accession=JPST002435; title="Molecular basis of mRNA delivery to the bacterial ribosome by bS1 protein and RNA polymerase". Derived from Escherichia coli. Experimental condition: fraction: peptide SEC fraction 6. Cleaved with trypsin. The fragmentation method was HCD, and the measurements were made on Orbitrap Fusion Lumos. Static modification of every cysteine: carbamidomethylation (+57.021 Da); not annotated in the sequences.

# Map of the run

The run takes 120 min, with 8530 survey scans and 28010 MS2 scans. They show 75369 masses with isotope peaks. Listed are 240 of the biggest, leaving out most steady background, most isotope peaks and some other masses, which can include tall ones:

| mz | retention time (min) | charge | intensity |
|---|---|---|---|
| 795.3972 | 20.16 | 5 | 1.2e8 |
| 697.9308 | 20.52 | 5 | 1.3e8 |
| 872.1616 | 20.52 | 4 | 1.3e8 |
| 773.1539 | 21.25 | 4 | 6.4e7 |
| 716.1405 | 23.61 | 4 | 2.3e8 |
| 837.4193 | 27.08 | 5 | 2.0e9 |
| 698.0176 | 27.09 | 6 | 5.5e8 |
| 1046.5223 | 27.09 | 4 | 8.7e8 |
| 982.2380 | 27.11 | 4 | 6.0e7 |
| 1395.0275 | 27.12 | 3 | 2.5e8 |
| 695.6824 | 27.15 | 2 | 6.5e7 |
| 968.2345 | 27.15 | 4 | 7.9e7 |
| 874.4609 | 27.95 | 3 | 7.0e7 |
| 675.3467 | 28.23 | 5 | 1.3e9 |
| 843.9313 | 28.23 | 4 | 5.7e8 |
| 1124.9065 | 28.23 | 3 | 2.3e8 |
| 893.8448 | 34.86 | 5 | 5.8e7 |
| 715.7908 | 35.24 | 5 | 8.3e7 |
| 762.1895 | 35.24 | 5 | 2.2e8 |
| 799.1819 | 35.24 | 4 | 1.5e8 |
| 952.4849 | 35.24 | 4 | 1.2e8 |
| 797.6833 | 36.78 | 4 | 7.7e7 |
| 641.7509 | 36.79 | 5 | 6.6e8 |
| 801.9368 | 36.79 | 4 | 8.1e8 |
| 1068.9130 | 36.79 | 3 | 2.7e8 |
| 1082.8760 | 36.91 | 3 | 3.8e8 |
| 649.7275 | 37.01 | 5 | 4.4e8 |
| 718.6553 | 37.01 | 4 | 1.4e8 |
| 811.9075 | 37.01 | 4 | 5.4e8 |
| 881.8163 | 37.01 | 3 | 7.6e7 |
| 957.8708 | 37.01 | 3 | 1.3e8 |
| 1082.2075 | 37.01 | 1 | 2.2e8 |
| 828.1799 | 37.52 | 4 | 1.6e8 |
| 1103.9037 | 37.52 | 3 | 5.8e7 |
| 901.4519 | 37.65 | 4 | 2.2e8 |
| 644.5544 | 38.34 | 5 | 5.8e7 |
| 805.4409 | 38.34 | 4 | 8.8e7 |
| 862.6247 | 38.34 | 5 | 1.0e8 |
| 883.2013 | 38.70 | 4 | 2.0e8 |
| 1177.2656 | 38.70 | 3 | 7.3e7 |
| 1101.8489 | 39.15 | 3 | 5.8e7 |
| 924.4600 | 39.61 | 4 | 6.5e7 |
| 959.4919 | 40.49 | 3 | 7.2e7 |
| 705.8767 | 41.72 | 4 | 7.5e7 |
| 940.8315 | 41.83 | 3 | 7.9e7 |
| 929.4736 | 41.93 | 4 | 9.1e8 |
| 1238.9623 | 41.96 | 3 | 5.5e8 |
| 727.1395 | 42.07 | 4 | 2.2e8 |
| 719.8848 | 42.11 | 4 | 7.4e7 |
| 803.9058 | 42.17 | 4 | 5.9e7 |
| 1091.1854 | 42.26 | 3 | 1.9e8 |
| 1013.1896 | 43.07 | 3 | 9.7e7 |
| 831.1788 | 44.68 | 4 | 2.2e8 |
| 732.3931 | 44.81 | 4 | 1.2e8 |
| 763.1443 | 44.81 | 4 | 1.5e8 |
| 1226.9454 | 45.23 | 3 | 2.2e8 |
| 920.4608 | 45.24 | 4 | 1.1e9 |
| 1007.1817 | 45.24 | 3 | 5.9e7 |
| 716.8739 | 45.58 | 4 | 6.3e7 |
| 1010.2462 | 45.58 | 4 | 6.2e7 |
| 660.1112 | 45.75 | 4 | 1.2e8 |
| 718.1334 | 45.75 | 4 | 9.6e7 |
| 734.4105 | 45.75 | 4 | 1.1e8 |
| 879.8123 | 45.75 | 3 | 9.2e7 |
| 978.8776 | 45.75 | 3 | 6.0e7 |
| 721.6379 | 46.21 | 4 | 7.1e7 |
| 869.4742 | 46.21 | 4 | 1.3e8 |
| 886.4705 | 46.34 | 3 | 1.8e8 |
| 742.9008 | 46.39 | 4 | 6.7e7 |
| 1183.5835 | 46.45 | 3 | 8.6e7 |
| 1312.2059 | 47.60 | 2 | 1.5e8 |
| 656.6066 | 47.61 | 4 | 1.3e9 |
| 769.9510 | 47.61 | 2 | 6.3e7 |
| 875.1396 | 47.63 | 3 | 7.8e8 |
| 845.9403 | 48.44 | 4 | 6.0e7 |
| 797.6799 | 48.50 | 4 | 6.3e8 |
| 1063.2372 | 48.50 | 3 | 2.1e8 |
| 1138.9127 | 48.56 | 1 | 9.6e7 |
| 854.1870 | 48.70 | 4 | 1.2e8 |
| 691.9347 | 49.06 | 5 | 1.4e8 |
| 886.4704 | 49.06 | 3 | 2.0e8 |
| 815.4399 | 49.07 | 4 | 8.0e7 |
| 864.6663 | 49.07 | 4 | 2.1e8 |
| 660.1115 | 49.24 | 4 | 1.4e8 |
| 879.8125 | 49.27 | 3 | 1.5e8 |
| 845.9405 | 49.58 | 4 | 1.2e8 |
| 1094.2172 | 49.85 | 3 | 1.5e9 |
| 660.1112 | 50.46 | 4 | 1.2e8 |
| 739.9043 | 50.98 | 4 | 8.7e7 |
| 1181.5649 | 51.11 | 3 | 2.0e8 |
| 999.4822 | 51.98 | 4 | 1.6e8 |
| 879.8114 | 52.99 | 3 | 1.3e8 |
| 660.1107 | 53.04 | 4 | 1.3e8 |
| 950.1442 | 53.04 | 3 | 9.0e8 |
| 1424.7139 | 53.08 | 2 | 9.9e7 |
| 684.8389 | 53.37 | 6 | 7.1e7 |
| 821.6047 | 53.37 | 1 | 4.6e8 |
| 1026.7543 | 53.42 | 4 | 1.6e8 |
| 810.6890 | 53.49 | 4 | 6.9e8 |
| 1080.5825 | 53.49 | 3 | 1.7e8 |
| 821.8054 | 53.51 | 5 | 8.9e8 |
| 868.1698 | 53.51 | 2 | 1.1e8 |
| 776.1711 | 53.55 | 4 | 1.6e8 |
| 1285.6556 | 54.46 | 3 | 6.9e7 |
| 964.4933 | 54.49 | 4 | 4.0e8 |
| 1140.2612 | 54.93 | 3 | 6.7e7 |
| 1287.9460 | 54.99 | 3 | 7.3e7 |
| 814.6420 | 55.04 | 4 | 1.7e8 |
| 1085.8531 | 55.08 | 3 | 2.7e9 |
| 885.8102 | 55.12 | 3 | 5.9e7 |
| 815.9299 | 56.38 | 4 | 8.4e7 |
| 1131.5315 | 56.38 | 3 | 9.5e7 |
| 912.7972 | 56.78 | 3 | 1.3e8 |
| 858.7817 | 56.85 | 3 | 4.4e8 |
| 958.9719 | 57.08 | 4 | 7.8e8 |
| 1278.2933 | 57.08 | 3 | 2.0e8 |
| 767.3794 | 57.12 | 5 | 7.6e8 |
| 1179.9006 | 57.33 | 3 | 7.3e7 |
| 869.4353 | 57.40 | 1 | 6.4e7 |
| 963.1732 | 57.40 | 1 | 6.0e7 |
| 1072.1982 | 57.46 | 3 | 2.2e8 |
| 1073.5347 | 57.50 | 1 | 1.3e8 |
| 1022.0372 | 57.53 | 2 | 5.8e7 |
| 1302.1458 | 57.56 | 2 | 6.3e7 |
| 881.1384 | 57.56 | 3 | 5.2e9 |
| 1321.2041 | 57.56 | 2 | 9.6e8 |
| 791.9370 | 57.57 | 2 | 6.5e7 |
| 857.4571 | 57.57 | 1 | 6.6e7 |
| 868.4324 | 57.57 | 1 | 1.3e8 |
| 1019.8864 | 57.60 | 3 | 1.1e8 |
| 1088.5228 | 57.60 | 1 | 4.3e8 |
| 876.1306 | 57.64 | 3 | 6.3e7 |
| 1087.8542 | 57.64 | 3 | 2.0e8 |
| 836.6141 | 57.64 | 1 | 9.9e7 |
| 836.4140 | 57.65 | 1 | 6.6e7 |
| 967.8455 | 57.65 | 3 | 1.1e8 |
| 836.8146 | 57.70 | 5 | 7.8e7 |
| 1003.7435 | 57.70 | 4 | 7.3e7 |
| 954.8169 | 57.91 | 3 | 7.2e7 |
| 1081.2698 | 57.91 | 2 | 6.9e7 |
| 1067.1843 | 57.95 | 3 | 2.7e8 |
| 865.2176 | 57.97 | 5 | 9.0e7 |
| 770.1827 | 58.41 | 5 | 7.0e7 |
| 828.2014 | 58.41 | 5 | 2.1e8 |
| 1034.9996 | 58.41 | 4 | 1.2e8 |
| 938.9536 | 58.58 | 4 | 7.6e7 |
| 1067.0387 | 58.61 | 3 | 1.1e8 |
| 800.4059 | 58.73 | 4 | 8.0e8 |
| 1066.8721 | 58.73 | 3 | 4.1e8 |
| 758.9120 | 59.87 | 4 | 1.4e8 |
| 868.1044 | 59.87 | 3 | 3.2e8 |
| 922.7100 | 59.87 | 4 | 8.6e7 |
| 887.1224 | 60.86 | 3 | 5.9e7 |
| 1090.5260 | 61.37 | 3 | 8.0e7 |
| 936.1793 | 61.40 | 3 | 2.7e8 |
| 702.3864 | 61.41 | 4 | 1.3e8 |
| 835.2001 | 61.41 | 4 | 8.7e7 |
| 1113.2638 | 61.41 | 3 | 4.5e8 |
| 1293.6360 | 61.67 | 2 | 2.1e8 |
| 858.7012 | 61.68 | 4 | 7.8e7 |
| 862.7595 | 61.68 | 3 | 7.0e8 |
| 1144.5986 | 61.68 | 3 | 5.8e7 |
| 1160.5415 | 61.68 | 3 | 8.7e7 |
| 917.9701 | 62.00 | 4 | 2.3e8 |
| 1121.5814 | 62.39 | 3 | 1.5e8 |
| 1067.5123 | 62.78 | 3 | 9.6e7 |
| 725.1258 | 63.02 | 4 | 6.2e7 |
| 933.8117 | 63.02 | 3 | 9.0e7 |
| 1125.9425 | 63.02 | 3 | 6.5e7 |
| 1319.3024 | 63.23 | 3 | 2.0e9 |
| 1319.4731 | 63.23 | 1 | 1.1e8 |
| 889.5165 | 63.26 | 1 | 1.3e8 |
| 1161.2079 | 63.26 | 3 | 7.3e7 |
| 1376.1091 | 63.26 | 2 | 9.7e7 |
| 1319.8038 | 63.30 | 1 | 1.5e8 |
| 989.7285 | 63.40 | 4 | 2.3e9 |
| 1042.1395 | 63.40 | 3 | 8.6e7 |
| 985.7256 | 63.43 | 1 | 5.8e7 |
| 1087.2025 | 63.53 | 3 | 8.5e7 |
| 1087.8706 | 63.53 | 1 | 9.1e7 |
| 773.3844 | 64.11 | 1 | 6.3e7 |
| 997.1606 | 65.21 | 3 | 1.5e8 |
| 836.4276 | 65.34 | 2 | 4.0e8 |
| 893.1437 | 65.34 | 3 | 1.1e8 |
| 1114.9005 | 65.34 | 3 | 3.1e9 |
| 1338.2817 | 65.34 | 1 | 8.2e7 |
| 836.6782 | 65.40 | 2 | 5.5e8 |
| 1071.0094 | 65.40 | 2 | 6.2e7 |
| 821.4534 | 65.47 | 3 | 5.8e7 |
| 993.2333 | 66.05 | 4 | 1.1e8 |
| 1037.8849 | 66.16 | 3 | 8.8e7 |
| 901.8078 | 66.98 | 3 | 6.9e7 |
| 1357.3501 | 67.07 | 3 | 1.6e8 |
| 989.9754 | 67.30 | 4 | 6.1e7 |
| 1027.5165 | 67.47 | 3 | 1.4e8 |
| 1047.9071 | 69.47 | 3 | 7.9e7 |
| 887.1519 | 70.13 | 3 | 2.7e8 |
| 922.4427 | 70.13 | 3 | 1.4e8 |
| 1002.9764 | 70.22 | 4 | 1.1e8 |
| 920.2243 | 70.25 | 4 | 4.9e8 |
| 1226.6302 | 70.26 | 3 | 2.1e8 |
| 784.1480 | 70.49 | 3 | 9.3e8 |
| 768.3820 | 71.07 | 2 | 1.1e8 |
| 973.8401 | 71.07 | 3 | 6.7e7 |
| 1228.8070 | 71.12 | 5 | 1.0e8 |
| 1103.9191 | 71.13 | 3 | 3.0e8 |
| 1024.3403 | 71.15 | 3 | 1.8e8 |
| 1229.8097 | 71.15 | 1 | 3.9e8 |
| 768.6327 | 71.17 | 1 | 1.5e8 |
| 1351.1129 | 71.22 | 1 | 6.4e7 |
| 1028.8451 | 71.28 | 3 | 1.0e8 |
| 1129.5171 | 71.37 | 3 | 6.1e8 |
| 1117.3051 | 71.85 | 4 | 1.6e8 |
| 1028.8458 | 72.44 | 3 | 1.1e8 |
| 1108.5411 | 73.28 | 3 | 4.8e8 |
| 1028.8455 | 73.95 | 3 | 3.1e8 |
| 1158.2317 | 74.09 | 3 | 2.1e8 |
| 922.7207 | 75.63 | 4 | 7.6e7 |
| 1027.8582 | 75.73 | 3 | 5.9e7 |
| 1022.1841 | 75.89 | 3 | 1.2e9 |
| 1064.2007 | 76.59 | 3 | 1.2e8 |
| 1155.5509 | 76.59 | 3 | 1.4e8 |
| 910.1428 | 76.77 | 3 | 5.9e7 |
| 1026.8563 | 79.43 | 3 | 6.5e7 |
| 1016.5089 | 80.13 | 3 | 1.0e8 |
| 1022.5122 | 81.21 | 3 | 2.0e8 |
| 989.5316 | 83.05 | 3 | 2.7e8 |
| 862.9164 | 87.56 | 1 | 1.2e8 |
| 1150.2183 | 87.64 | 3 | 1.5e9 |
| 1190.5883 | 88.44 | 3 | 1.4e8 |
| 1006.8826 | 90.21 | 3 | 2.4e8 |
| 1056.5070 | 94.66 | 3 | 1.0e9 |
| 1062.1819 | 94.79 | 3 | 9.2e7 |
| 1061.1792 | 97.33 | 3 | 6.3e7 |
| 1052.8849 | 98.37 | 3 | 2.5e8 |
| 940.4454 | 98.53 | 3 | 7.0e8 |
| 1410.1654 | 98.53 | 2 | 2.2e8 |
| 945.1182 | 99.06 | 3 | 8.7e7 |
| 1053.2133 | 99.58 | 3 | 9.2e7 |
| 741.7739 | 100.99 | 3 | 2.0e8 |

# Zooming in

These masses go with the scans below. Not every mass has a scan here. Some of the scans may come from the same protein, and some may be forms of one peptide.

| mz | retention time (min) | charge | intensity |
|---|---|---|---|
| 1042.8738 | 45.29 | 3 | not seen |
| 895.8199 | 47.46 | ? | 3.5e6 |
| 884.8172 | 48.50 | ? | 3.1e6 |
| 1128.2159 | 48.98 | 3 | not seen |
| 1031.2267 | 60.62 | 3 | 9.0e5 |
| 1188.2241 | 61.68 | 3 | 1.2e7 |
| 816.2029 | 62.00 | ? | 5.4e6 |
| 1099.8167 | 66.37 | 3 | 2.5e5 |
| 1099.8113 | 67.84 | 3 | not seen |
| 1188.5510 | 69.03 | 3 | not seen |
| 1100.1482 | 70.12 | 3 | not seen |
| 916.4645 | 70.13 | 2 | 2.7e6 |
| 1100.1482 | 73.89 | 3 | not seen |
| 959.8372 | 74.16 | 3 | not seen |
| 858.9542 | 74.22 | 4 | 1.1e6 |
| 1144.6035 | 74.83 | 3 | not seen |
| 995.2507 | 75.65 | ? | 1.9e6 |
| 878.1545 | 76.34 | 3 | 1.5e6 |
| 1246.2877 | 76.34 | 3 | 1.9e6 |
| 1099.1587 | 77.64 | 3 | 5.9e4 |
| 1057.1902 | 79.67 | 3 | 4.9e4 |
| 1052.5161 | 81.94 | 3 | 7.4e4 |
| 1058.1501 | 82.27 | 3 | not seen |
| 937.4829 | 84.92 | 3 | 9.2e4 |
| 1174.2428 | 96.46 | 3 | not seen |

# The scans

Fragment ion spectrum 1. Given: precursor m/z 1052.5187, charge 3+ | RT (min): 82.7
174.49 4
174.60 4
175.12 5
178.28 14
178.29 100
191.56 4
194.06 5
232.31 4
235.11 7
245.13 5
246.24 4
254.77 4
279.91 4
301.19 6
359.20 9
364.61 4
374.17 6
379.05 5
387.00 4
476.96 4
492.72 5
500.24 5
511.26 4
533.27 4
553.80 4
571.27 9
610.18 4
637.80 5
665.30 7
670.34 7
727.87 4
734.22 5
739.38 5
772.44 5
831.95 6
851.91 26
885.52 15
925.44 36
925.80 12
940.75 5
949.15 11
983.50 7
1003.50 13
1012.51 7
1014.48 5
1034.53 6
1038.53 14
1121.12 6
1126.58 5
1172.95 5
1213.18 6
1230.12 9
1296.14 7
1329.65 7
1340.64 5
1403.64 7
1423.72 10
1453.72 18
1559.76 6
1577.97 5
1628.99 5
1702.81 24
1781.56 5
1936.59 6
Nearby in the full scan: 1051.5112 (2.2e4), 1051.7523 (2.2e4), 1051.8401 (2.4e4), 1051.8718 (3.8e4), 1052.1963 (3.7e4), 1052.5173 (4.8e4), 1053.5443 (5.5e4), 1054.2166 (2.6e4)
Suggested sequence: AEADLAVALEENNIPFEYQLGEGAFYGPK
Reliability: 0.90
Source protein: Threonine--tRNA ligase (thrS, Q8XE27)
Peak assignments:
301.19,y3
374.17,int. PFE
500.24,b5
511.26,y10-NH3 2+
571.27,b6
665.30,int. PFEYQ
670.34,b7
739.38,y7
851.91,y15 2+
925.44,y9
983.50,b10
1038.53,y10
1329.65,y12
1340.64,b13
1453.72,b14
1702.81,y15

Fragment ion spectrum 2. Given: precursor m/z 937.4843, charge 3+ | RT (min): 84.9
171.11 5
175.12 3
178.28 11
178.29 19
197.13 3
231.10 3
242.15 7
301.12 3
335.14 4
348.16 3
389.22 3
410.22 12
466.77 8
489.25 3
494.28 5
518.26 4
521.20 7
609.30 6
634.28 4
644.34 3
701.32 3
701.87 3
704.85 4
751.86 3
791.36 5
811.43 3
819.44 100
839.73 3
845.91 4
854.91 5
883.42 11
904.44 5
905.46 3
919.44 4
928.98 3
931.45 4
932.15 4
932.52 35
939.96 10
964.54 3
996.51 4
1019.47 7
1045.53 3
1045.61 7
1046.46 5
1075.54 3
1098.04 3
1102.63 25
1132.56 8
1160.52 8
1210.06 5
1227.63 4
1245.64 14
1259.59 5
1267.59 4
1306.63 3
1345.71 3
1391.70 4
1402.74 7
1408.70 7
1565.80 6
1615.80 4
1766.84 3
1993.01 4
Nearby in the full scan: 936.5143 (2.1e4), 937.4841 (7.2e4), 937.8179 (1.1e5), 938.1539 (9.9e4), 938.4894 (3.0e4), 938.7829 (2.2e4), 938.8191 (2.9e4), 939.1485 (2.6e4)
Suggested sequence: AVAFETGDIDLLYGNEGLLPLDTFAR
Reliability: 0.99
Source protein: Nickel-binding periplasmic protein (nikA, P33590)
Peak assignments:
171.11,b2
175.12,y1
231.10,int. ET
242.15,b3
301.12,int. GNE
335.14,int. YGN
348.16,int. AFE
389.22,b4
410.22,y7 2+
466.77,y8 2+
494.28,y4
518.26,b5
609.30,y5
701.87,y13 2+
791.36,b8
819.44,y7
904.44,b9
932.52,y8
1019.47,b10
1045.61,y9
1102.63,y10
1132.56,b11
1227.63,b12-H2O
1245.64,b12
1345.71,y12
1402.74,y13
1408.70,b13
1565.80,y14

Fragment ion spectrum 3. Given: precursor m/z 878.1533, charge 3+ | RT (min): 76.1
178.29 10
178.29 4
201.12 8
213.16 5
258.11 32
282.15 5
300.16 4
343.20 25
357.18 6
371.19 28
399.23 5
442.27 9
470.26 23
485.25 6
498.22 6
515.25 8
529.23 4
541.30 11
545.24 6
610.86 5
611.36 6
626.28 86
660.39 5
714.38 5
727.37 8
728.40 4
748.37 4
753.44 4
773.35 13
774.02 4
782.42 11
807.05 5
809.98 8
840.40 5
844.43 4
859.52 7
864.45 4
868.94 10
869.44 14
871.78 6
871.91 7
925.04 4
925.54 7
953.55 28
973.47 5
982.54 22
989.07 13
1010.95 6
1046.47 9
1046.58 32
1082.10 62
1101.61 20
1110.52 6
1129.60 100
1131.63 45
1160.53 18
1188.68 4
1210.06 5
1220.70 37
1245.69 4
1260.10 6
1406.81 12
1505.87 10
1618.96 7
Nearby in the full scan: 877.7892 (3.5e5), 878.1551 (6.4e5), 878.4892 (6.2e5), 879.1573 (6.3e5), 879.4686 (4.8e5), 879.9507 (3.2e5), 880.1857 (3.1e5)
Suggested sequence: AADIVADAGMVIVSVPIHVTEQVIGK
Reliability: 0.99
Source protein: T-protein (tyrA, P07023)
Peak assignments:
201.12,int. VT
213.16,int. IV
258.11,b3
300.16,int. ADI
343.20,a4
357.18,int. EQV
371.19,b4
399.23,int. ADIV
442.27,a5
470.26,b5
541.30,b6
610.86,y11 2+
611.36,y11 2+ 13C
660.39,y12 2+
727.37,b8
753.44,y14 2+
809.98,y15 2+
859.52,y16 2+
925.04,y17 2+
925.54,y17 2+ 13C
953.55,y18 2+
989.07,y19 2+
1046.58,y20 2+
1082.10,y21 2+
1131.63,y22 2+
1220.70,y11
1245.69,y24 2+
1406.81,y13
1505.87,y14
1618.96,y15

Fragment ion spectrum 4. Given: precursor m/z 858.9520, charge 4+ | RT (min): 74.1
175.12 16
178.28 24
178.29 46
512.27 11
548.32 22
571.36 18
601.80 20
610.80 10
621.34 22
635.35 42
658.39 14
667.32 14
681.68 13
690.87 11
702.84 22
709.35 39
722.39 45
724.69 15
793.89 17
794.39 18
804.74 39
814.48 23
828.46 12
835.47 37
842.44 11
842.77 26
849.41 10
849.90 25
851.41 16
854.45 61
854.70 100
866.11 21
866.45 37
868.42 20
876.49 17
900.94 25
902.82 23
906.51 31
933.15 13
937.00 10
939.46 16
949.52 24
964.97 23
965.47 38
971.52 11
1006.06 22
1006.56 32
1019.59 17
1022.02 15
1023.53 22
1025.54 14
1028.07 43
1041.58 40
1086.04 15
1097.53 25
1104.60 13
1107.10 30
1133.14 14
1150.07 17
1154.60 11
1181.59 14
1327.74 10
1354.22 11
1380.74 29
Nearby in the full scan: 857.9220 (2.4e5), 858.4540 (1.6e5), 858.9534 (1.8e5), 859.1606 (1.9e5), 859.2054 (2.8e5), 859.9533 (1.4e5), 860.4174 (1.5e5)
Suggested sequence: HFATFAYGLHLAEENVQLEQLLALSSPIYR at M+2
Reliability: 0.85
Source protein: T-protein (tyrA, P07023)
Peak assignments:
175.12,y1
548.32,y4
635.35,y5
722.39,y6
794.39,b14 2+
804.74,b21 3+
835.47,y7
842.44,b22 3+
842.77,b22 3+ 13C
851.41,b15 2+
866.11,b23 3+
866.45,b23 3+ 13C
900.94,b16 2+
906.51,y8
964.97,b17 2+
965.47,b17 2+ 13C
1019.59,y9
1086.04,b19 2+
1150.07,b20 2+

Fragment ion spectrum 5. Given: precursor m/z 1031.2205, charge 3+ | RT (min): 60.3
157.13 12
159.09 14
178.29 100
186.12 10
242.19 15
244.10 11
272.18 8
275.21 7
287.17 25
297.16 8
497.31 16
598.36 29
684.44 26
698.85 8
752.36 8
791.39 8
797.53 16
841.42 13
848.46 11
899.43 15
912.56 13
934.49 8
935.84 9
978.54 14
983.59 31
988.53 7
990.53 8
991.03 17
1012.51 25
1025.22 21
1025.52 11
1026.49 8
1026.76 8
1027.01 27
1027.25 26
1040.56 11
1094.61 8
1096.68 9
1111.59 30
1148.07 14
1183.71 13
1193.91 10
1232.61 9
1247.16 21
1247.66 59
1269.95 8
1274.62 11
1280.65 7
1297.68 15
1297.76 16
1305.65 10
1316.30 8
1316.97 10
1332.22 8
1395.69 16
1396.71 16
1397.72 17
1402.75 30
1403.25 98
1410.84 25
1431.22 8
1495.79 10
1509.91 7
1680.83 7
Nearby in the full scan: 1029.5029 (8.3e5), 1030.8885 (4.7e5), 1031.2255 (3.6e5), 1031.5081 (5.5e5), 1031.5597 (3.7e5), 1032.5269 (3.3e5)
Suggested sequence: TGKPITPEAENAADWVLNSLADLPQAIKK at M+1
Reliability: 0.90
Source protein: D-glycero-beta-D-manno-heptose-1,7-bisphosphate 7-phosphatase (gmhB, P63229)
Peak assignments:
159.09,Imm-W
275.21,y2
287.17,b3
297.16,int. PQA
497.31,b5
598.36,b6
684.44,y6
791.39,b15 2+
797.53,y7
912.56,y8
983.59,y9
1025.22,prec-NH3 3+
1096.68,y10
1183.71,y11
1247.16,y23 2+
1247.66,y23 2+ 13C
1280.65,b13
1297.68,y24 2+
1297.76,y12
1395.69,b14
1402.75,y26 2+
1403.25,y26 2+ 13C
1410.84,y13
1509.91,y14
1680.83,b16

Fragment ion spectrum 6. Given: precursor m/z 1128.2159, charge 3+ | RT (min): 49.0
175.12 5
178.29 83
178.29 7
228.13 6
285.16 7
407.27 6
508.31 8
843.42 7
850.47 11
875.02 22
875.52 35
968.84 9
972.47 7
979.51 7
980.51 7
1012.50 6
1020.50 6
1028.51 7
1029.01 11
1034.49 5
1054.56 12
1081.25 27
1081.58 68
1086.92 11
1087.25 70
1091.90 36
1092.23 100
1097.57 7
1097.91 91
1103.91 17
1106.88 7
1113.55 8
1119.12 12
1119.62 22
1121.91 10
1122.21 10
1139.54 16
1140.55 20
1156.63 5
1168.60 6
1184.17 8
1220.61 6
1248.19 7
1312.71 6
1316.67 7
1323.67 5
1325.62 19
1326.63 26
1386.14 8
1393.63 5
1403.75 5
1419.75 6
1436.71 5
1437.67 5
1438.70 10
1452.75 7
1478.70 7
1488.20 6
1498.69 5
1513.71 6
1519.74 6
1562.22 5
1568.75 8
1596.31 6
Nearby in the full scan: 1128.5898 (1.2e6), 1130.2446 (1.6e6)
Suggested sequence: NLGLNKDDALNFGGQQQELWCEGGEVTFIK at M+2
Reliability: 0.85
Source protein: Ribosomal RNA large subunit methyltransferase F (rlmF, Q8X7W6)
Peak assignments:
228.13,b2
285.16,b3
407.27,y3
508.31,y4
843.42,b16 2+
850.47,y8
979.51,y9
980.51,y9 13C
1028.51,b19 2+
1029.01,b19 2+ 13C
1054.56,b10
1139.54,y10
1140.55,y10 13C
1168.60,b11
1325.62,y11
1326.63,y11 13C
1438.70,y12
1568.75,y28-NH3 2+

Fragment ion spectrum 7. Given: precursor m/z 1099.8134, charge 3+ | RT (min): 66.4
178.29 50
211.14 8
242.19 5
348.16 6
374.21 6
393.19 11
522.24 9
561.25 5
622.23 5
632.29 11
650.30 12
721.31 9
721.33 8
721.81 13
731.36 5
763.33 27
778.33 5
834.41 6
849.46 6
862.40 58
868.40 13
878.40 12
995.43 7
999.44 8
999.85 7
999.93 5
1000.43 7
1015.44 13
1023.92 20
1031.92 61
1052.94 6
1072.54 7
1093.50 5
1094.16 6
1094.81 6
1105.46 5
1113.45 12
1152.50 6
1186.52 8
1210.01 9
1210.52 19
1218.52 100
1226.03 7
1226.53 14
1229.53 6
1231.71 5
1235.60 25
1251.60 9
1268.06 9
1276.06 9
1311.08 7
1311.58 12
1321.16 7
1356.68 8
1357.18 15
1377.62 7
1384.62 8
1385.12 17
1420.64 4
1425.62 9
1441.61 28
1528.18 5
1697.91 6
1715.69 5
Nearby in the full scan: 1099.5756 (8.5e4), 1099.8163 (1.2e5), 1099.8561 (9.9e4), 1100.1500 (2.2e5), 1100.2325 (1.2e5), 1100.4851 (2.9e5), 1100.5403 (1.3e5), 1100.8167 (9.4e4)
Suggested sequence: VGCMLAMVPLYPYSCNPDDVM(+15.99)FAQESMR
Reliability: 0.99
Source protein: 6-phospho-beta-glucosidase BglA (bglA, Q46829)
Peak assignments:
211.14,int. PL
348.16,int. PYS
374.21,int. PLY
393.19,y3
522.24,y4
561.25,b5
622.23,int. PYSCN
632.29,b6
650.30,y5
721.31,y12 2+
721.33,y6
721.81,y12 2+ 13C
763.33,b7
778.33,y13 2+
834.41,a8
862.40,b8
868.40,y7
999.93,y17-CH4SO 2+
1000.43,y17-CH4SO 2+ 13C
1015.44,y8
1031.92,y17 2+
1072.54,b10
1113.45,y18 2+
1186.52,y20-CH4SO 2+
1210.01,y20-NH3 2+
1210.52,y20-NH3 2+ 13C
1218.52,y20 2+
1229.53,y10
1235.60,b11
1268.06,y21 2+
1377.62,y12-CH4SO
1441.61,y12
1715.69,y14

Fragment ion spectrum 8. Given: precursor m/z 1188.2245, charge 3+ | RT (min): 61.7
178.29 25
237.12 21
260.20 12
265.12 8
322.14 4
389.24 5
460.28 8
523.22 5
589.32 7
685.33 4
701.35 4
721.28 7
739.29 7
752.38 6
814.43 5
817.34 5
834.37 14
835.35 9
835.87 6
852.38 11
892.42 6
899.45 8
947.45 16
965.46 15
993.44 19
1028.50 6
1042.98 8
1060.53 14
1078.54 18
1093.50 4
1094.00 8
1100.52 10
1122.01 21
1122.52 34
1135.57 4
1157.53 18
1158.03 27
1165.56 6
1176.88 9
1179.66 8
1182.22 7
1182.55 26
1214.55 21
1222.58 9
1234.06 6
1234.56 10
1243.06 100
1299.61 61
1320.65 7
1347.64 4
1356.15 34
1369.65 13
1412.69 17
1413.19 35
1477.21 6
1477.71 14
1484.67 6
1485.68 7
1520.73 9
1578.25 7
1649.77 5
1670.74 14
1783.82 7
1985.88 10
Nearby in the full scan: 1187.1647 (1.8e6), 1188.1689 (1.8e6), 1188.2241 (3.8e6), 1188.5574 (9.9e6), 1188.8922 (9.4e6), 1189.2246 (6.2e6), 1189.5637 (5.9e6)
Suggested sequence: TYGSNSELLLGNAGTVSDLGEDFGHEFYEAELK
Reliability: 0.99
Source protein: Aerobic glycerol-3-phosphate dehydrogenase (glpD, P13035)
Peak assignments:
237.12,a2
260.20,y2
265.12,b2
322.14,b3
389.24,y3
460.28,y4
523.22,b5
589.32,y5
685.33,y11 2+
721.28,b7-H2O
739.29,b7
752.38,y6
834.37,b8-H2O
835.35,b8-NH3
835.87,y14 2+
852.38,b8
892.42,y15 2+
899.45,y7
947.45,b9-H2O
965.46,b9
993.44,y17 2+
1028.50,y8
1042.98,y18 2+
1060.53,b10-H2O
1078.54,b10
1093.50,y19 2+
1094.00,y19 2+ 13C
1122.01,y20 2+
1122.52,y20 2+ 13C
1135.57,b11
1157.53,y21 2+
1158.03,y21 2+ 13C
1165.56,y9
1182.22,prec-H2O 3+
1182.55,prec-NH3 3+
1214.55,y22 2+
1222.58,y10
1234.06,y23-H2O 2+
1234.56,y23-NH3 2+
1243.06,y23 2+
1299.61,y24 2+
1320.65,b13
1347.64,y25-NH3 2+
1356.15,y25 2+
1369.65,y11
1412.69,y26 2+
1413.19,y26 2+ 13C
1477.21,y27 2+
1477.71,y27 2+ 13C
1484.67,y12
1485.68,y12 13C
1520.73,y28 2+
1649.77,y31 2+
1670.74,y14
1783.82,y15
1985.88,y17

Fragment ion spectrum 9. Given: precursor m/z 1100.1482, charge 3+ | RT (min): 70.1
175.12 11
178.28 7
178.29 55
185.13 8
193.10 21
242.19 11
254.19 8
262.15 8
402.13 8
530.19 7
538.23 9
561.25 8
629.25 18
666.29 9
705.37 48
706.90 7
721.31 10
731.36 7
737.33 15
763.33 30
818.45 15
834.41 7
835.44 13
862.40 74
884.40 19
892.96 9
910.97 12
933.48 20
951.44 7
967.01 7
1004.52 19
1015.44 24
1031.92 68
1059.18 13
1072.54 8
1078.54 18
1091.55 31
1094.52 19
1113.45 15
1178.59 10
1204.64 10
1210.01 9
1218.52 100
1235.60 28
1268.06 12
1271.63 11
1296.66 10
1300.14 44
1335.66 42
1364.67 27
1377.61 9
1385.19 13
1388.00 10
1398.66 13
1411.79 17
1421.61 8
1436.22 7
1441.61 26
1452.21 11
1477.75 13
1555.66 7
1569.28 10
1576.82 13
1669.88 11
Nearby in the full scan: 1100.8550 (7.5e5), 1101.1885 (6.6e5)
Suggested sequence: VGCMLAMVPLYPYSCNPDDVMFAQESM(+15.99)R at M+1
Reliability: 0.90
Source protein: 6-phospho-beta-glucosidase BglA (bglA, Q46829)
Peak assignments:
175.12,y1
185.13,int. LA
538.23,y4
561.25,b5
666.29,y5
721.31,y12 2+
737.33,y6
763.33,b7
834.41,a8
862.40,b8
884.40,y7
951.44,y8-CH4SO
1015.44,y8
1031.92,y17 2+
1072.54,b10
1113.45,y18 2+
1210.01,y20-NH3 2+
1218.52,y20 2+
1235.60,b11
1268.06,y21 2+
1377.61,y12-CH4SO
1441.61,y12
1555.66,y13

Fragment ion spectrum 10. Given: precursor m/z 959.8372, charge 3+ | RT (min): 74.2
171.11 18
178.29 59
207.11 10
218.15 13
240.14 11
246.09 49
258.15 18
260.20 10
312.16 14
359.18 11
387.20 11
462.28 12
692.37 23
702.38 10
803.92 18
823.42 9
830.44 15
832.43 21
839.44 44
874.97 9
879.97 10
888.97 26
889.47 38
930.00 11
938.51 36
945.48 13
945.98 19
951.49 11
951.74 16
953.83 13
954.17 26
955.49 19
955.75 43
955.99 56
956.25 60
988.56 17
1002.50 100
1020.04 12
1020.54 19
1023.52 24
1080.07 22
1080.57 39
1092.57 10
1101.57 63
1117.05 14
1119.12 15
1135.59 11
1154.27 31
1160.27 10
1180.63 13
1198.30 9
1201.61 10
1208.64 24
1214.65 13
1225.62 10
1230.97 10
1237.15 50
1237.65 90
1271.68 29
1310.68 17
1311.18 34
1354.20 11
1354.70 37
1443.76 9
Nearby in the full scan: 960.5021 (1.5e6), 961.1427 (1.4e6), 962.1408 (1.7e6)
Suggested sequence: GLSFGGSLIRPEATGYGLVYFTEAMLK
Reliability: 0.99
Source protein: NADP-specific glutamate dehydrogenase (gdhA, P00370)
Peak assignments:
171.11,b2
240.14,b3-H2O
258.15,b3
260.20,y2
387.20,b4-H2O
462.28,y4
692.37,y6
803.92,b16 2+
823.42,b17-H2O 2+
832.43,b17 2+
839.44,y7
879.97,b18-H2O 2+
888.97,b18 2+
889.47,b18 2+ 13C
938.51,b19 2+
945.48,y17 2+
945.98,y17 2+ 13C
953.83,prec-H2O 3+
954.17,prec-NH3 3+
988.56,b10
1002.50,y8
1020.04,b20 2+
1020.54,b20 2+ 13C
1023.52,y18 2+
1080.07,y19 2+
1080.57,y19 2+ 13C
1101.57,y9
1135.59,b22-NH3 2+
1214.65,b12
1237.15,y23 2+
1237.65,y23 2+ 13C
1271.68,y11
1310.68,y24 2+
1311.18,y24 2+ 13C
1354.20,y25 2+
1443.76,b15

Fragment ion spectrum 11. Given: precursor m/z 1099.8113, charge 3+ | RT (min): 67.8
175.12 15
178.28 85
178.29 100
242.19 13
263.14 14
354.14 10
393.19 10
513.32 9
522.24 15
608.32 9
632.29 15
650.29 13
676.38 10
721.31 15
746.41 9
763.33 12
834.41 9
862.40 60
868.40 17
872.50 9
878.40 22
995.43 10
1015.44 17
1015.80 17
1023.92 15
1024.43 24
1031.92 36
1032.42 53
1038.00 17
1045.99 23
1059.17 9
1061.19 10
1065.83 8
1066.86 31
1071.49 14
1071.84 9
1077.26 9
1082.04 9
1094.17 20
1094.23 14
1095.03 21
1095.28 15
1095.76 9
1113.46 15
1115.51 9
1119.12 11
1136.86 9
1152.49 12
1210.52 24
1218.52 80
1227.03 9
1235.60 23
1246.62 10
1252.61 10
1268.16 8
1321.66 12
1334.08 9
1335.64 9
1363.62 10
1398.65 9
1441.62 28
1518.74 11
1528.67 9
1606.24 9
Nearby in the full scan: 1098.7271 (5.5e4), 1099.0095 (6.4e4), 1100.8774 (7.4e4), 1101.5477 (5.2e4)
Same precursor as scan 7. Recurring here: scan 7's y5, y7, y8, y12, y12 2+, y17 2+, y18 2+ and y20 2+.
Suggested sequence: VGCMLAMVPLYPYSCNPDDVM(+15.99)FAQESMR
Reliability: 0.90
Source protein: 6-phospho-beta-glucosidase BglA (bglA, Q46829)
Peak assignments:
175.12,y1
393.19,y3
522.24,y4
632.29,b6
650.29,y5
721.31,y12 2+
763.33,b7
834.41,a8
862.40,b8
868.40,y7
1015.44,y8
1031.92,y17 2+
1032.42,y17 2+ 13C
1113.46,y18 2+
1218.52,y20 2+
1235.60,b11
1441.62,y12

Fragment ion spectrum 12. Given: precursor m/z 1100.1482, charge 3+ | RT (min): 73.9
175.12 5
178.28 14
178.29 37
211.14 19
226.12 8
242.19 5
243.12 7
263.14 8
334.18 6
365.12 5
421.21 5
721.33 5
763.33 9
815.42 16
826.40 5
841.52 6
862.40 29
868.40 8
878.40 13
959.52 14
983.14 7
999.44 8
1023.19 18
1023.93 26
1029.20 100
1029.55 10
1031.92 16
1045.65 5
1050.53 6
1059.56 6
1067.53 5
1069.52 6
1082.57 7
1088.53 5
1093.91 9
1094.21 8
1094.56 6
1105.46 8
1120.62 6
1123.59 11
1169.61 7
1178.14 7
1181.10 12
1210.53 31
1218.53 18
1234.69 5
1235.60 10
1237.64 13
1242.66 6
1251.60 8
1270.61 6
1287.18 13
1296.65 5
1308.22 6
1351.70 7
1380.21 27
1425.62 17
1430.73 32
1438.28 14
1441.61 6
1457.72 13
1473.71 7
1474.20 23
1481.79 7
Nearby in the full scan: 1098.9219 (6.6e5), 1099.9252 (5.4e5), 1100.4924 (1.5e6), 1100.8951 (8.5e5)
Suggested sequence: VGCM(+15.99)LAMVPLYPYSCNPDDVMFAQESMR at M+1
Reliability: 0.40
Also possible: VGCMLAM(+15.99)VPLYPYSCNPDDVMFAQESMR at M+1 (prob. 0.35); VGCMLAMVP(+15.99)LYPYSCNPDDVMFAQESMR at M+1 (prob. 0.15)
The peaks do not settle the modification site.
Source protein: 6-phospho-beta-glucosidase BglA (bglA, Q46829)
Peak assignments (first sequence):
175.12,y1
721.33,y6
868.40,y7
878.40,b8
999.44,y8
1023.93,y17 2+
1088.53,b10
1105.46,y18 2+
1210.53,y20 2+
1251.60,b11
1425.62,y12

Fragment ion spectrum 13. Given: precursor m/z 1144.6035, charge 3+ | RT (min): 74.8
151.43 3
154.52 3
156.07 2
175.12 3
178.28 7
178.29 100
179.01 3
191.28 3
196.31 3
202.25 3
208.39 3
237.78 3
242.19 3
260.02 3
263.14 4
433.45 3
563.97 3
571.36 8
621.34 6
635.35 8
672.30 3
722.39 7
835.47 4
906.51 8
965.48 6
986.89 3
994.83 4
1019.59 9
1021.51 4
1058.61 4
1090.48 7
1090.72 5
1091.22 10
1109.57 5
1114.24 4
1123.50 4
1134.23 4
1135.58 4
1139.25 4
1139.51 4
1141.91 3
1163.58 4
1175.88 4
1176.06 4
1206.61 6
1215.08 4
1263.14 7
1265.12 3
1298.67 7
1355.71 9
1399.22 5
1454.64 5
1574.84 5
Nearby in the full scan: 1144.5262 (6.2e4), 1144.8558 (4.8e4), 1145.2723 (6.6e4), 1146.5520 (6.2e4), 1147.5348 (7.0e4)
Suggested sequence: HFATFAYGLHLAEENVQLEQLLALSSPIYR at M+1
Reliability: 0.60
Source protein: T-protein (tyrA, P07023), if the peptide is right
Peak assignments:
175.12,y1
635.35,y5
722.39,y6
835.47,y7
906.51,y8
1019.59,y9
1021.51,b18 2+
1206.61,b21 2+
1263.14,b22 2+
1298.67,b23 2+

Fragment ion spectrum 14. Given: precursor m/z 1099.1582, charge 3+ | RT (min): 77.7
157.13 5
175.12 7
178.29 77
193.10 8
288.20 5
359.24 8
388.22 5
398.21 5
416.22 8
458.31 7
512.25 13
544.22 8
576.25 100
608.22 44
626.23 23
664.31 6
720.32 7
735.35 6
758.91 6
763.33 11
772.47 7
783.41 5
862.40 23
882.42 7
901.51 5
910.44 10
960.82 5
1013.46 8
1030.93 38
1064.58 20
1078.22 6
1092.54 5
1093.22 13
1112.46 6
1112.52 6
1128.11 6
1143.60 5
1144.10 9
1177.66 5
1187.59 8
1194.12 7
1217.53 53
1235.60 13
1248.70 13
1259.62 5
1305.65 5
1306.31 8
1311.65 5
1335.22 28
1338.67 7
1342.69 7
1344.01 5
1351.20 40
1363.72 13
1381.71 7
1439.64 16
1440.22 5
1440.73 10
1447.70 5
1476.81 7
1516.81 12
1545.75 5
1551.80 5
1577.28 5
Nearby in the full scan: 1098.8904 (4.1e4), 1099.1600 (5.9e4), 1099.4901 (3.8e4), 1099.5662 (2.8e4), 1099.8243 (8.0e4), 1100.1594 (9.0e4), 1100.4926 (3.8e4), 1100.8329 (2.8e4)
Suggested sequence: VGCMLAMVPLYPYSCNPDDVMFAQE(+14.02)SMR
Reliability: 0.35
Source protein: 6-phospho-beta-glucosidase BglA (bglA, Q46829), if the peptide is right
Peak assignments:
175.12,y1
664.31,y5
720.32,y12 2+
735.35,y6
763.33,b7
862.40,b8
882.42,y7
1013.46,y8
1030.93,y17 2+
1112.46,y18 2+
1112.52,y9
1217.53,y20 2+
1235.60,b11
1439.64,y12

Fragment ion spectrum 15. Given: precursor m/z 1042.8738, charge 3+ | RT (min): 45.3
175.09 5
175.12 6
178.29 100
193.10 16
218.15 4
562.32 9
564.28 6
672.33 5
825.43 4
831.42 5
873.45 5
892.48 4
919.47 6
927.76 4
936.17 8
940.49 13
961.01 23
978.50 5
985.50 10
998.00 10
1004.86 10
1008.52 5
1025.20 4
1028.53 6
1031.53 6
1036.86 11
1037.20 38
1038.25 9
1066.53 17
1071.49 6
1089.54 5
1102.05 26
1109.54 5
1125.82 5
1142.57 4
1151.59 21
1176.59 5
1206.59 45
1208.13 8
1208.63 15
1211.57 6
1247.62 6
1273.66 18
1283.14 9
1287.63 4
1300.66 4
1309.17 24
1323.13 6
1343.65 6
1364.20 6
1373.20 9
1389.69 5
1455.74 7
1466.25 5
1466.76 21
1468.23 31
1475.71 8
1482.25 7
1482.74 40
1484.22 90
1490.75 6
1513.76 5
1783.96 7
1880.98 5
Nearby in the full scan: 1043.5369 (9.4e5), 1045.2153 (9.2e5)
Suggested sequence: NGPLQAMLVAHDGPVLGLHPMFGPDSGSLAK
Reliability: 0.99
Source protein: T-protein (tyrA, P07023)
Peak assignments:
218.15,y2
562.32,y6
564.28,b6-NH3
672.33,y13 2+
825.43,b8
831.42,y9
892.48,b18 2+
940.49,y19 2+
961.01,b19 2+
978.50,y10
998.00,y20 2+
1004.86,y30 3+
1036.86,prec-H2O 3+
1037.20,prec-NH3 3+
1066.53,y21 2+
1102.05,y22 2+
1109.54,y11
1142.57,y23-H2O 2+
1151.59,y23 2+
1206.59,y12
1208.13,y24 2+
1208.63,y24 2+ 13C
1247.62,b12
1273.66,y25 2+
1283.14,b25 2+
1287.63,b13-NH3
1300.66,y26-NH3 2+
1309.17,y26 2+
1343.65,y13
1364.20,y27-H2O 2+
1373.20,y27 2+
1389.69,b28-H2O 2+
1482.25,b30-NH3 2+
1482.74,b15-H2O
1490.75,b30 2+
1513.76,y15
1783.96,b18

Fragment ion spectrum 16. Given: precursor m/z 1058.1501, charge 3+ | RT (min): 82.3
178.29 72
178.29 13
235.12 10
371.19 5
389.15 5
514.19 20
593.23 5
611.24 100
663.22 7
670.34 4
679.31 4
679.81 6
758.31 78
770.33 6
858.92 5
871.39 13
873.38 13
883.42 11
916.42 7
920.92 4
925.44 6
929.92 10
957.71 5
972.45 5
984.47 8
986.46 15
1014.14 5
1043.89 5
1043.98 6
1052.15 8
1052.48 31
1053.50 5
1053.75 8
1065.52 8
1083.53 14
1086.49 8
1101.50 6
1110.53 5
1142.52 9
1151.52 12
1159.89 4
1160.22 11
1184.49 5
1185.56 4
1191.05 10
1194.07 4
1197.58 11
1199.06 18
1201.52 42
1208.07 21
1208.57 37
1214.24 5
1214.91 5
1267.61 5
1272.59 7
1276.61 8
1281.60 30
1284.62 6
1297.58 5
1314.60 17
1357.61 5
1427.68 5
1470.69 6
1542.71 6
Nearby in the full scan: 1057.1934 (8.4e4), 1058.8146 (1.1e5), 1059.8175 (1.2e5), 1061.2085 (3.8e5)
Suggested sequence: IQEMHMLTVNCLCDLIDNTLFPHQDD
Reliability: 0.99
Source protein: DnaA initiator-associating protein DiaA (diaA, P66818)
Peak assignments:
235.12,int. PH
371.19,b3
389.15,int. QEM
514.19,y4
593.23,y5-H2O
611.24,y5
679.31,b11 2+
679.81,b11 2+ 13C
758.31,y6
770.33,b6
871.39,y7
873.38,b14 2+
883.42,b7
920.92,b15-H2O 2+
929.92,b15 2+
972.45,y8
984.47,b8
986.46,b16 2+
1043.98,b17 2+
1052.15,prec-H2O 3+
1052.48,prec-NH3 3+
1065.52,b9-H2O
1083.53,b9
1086.49,y9
1142.52,b19-H2O 2+
1151.52,b19 2+
1184.49,y10-NH3
1197.58,b10
1199.06,b20-H2O 2+
1201.52,y10
1208.07,b20 2+
1208.57,b20 2+ 13C
1272.59,b21-H2O 2+
1281.60,b21 2+
1297.58,y11-NH3
1314.60,y11
1357.61,b11
1427.68,y12
1470.69,b12
1542.71,y13

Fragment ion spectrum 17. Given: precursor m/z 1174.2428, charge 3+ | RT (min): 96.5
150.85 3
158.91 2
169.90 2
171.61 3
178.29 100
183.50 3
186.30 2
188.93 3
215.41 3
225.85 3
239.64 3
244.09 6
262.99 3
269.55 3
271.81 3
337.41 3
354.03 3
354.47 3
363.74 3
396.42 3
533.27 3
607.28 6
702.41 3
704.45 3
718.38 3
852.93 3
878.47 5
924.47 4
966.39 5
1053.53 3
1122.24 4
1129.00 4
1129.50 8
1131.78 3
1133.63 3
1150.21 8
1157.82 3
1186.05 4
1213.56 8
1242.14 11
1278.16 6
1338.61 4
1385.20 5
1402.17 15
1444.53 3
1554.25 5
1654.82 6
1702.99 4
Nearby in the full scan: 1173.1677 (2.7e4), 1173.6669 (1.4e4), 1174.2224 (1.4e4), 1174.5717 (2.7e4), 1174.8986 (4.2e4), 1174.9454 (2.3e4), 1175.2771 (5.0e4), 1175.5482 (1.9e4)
Suggested sequence: unassigned

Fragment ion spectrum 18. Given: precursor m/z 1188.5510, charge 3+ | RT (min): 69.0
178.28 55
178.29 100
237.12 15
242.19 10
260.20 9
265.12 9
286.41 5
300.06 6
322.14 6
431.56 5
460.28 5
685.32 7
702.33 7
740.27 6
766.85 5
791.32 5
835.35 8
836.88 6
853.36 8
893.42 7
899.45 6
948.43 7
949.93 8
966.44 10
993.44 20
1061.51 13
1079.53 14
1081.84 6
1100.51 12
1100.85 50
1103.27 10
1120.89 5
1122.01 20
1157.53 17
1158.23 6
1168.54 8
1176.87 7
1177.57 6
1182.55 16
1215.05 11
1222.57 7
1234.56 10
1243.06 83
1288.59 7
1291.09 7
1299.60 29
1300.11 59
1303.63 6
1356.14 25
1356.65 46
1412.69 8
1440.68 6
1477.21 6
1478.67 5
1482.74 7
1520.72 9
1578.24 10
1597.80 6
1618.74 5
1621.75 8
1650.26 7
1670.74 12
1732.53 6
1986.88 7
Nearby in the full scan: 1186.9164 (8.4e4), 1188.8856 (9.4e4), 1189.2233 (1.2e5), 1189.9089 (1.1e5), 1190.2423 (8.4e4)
Relative to scan 8, this peptide measures about 0.98 Da heavier. Shared peaks include scan 8's y20 2+, y21 2+, y23 2+, y24 2+, y25 2+, y26 2+, y27 2+ and y28 2+. Shifted by that mass, divided by the ion's charge: scan 8's b7 to 740.27, b8 to 853.36, b9 to 966.44, b10 to 1079.53, y31 2+ to 1650.26.
Suggested sequence: TYGSN(+0.98)SELLLGNAGTVSDLGEDFGHEFYEAELK
Reliability: 0.98
Source protein: Aerobic glycerol-3-phosphate dehydrogenase (glpD, P13035)
Peak assignments:
237.12,a2
242.19,y2-H2O
260.20,y2
265.12,b2
322.14,b3
460.28,y4
685.32,y11 2+
740.27,b7
835.35,b8-H2O
853.36,b8
899.45,y7
948.43,b9-H2O
949.93,y16 2+
966.44,b9
993.44,y17 2+
1061.51,b10-H2O
1079.53,b10
1100.51,y31 3+
1122.01,y20 2+
1157.53,y21 2+
1182.55,prec-H2O 3+
1222.57,y10
1243.06,y23 2+
1291.09,y24-NH3 2+
1299.60,y24 2+
1300.11,y24 2+ 13C
1303.63,b13-H2O
1356.14,y25 2+
1356.65,y25 2+ 13C
1412.69,y26 2+
1477.21,y27 2+
1520.72,y28 2+
1578.24,y29 2+
1621.75,y30 2+
1650.26,y31 2+
1670.74,y14

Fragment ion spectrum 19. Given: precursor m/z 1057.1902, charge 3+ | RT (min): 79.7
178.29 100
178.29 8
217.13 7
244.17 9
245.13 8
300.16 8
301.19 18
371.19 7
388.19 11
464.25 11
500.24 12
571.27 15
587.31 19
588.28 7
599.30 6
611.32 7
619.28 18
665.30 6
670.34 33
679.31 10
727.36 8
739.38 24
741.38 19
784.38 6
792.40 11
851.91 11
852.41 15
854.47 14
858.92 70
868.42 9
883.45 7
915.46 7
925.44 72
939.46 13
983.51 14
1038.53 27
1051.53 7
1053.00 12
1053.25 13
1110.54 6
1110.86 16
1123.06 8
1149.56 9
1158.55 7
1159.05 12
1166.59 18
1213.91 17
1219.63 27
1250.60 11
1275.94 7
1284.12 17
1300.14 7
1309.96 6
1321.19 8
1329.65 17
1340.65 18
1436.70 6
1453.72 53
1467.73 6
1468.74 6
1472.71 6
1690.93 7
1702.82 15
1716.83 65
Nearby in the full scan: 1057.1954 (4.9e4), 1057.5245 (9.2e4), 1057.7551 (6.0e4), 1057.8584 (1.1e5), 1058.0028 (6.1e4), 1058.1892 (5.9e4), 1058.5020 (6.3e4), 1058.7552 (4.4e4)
Against scan 1, this peptide measures about 14.01 Da heavier. The peaks in common include scan 1's b10, b13, b14, y3, y7, y9, y10 and y12. Shifted by that mass, divided by the ion's charge: that scan's y15 to 1716.83, y15 2+ to 858.92.
Suggested sequence: AEADLAVALEENNIPFE(+14.02)YQLGEGAFYGPK
Reliability: 0.90
Source protein: Threonine--tRNA ligase (thrS, Q8XE27)
Peak assignments:
217.13,int. PF-CO
244.17,y2
245.13,int. PF
300.16,int. ADL
301.19,y3
371.19,int. ADLA
388.19,int. PFE(+14.02)
464.25,y4
500.24,b5
571.27,b6
611.32,y5
670.34,b7
679.31,int. PFE(+14.02)YQ
739.38,y7
741.38,b8
792.40,int. PFE(+14.02)YQL
854.47,b9
858.92,y15 2+
868.42,y8
915.46,y16 2+
925.44,y9
983.51,b10
1038.53,y10
1149.56,y11-NH3
1158.55,y20 2+
1159.05,y20 2+ 13C
1166.59,y11
1250.60,y22 2+
1300.14,y23 2+
1329.65,y12
1340.65,b13
1436.70,b14-NH3
1453.72,b14
1472.71,y13
1716.83,y15

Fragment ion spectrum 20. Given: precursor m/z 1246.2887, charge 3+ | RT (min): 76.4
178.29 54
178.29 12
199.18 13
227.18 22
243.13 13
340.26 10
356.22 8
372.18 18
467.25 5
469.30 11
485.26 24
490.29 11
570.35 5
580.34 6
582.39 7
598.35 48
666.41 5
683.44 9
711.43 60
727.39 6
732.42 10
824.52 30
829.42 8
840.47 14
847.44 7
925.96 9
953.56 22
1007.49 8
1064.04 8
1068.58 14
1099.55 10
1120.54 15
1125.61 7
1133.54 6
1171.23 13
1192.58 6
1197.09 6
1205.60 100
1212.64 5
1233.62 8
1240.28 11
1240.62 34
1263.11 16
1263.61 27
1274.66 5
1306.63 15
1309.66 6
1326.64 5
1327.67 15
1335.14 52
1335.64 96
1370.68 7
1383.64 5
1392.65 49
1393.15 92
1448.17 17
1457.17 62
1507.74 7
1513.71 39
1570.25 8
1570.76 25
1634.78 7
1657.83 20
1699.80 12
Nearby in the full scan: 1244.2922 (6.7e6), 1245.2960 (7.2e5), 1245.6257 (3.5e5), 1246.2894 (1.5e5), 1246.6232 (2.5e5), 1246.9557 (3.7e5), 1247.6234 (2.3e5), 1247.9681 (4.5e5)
Suggested sequence: LIIEELLEDGSDPDALYTIEHHLSADDLETLEK
Reliability: 0.99
Source protein: Regulator of ribonuclease activity B (rraB, P0AF91)
Peak assignments:
199.18,a2
227.18,b2
243.13,int. IE
340.26,b3
356.22,int. IIE
372.18,int. IEE
469.30,b4
485.26,int. IIEE
490.29,y4
570.35,a5
580.34,b5-H2O
598.35,b5
683.44,a6
711.43,b6
732.42,y6
824.52,b7
847.44,y7
925.96,y16 2+
953.56,b8
1007.49,y17 2+
1064.04,y18 2+
1068.58,b9
1099.55,y19 2+
1120.54,y10
1125.61,b10
1197.09,y21-NH3 2+
1205.60,y21 2+
1212.64,b11
1233.62,y11
1240.28,prec-H2O 3+
1240.62,prec-NH3 3+
1263.11,y22 2+
1263.61,y22 2+ 13C
1306.63,y23 2+
1309.66,b12-H2O
1327.67,b12
1335.14,y24 2+
1335.64,y24 2+ 13C
1370.68,y12
1383.64,y25-H2O 2+
1392.65,y25 2+
1393.15,y25 2+ 13C
1448.17,y26-H2O 2+
1457.17,y26 2+
1507.74,y13
1513.71,y27 2+
1570.25,y28 2+
1570.76,y28 2+ 13C
1634.78,y29 2+

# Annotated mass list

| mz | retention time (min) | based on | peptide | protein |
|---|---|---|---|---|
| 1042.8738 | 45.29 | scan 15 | NGPLQAMLVAHDGPVLGLHPMFGPDSGSLAK | tyrA |
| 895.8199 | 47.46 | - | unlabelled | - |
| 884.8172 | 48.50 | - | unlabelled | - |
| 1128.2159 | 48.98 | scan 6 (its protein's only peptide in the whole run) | NLGLNKDDALNFGGQQQELWCEGGEVTFIK at M+2 | rlmF (rests on one peptide) |
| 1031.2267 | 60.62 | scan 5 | TGKPITPEAENAADWVLNSLADLPQAIKK at M+1 | gmhB |
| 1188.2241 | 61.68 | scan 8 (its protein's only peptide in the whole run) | TYGSNSELLLGNAGTVSDLGEDFGHEFYEAELK | glpD (rests on one peptide) |
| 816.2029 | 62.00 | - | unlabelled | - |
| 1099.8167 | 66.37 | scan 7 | VGCMLAMVPLYPYSCNPDDVM(+15.99)FAQESMR | bglA |
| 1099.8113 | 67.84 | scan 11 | VGCMLAMVPLYPYSCNPDDVM(+15.99)FAQESMR | bglA |
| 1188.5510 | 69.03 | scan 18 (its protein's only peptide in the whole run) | TYGSN(+0.98)SELLLGNAGTVSDLGEDFGHEFYEAELK | glpD (rests on one peptide) |
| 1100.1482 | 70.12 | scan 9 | VGCMLAMVPLYPYSCNPDDVMFAQESM(+15.99)R at M+1 | bglA |
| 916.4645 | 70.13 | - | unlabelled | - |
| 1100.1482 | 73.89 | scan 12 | VGCM(+15.99)LAMVPLYPYSCNPDDVMFAQESMR at M+1 (site uncertain) | bglA |
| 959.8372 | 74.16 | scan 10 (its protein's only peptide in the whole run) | GLSFGGSLIRPEATGYGLVYFTEAMLK | gdhA (rests on one peptide) |
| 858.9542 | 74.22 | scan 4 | HFATFAYGLHLAEENVQLEQLLALSSPIYR at M+2 | tyrA |
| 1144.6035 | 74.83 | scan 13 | HFATFAYGLHLAEENVQLEQLLALSSPIYR at M+1 (uncertain) | tyrA, if the peptide is right |
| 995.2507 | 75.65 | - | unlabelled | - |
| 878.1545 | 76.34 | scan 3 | AADIVADAGMVIVSVPIHVTEQVIGK | tyrA |
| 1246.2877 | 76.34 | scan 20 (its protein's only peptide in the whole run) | LIIEELLEDGSDPDALYTIEHHLSADDLETLEK | rraB (rests on one peptide) |
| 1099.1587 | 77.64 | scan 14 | VGCMLAMVPLYPYSCNPDDVMFAQE(+14.02)SMR (only a guess) | bglA, if the peptide is right |
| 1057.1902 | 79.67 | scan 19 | AEADLAVALEENNIPFE(+14.02)YQLGEGAFYGPK | thrS |
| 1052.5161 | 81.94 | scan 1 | AEADLAVALEENNIPFEYQLGEGAFYGPK | thrS |
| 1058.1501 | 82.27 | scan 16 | IQEMHMLTVNCLCDLIDNTLFPHQDD | diaA |
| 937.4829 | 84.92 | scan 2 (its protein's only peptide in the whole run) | AVAFETGDIDLLYGNEGLLPLDTFAR | nikA (rests on one peptide) |
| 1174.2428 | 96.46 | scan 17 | unlabelled | - |

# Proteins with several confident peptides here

- Scans 3, 4 and 15: 3 peptides of T-protein (tyrA, P07023). These scans cover residues 136-161, 179-209 and 257-286 of its 373 residues. Scan 13 may belong here too.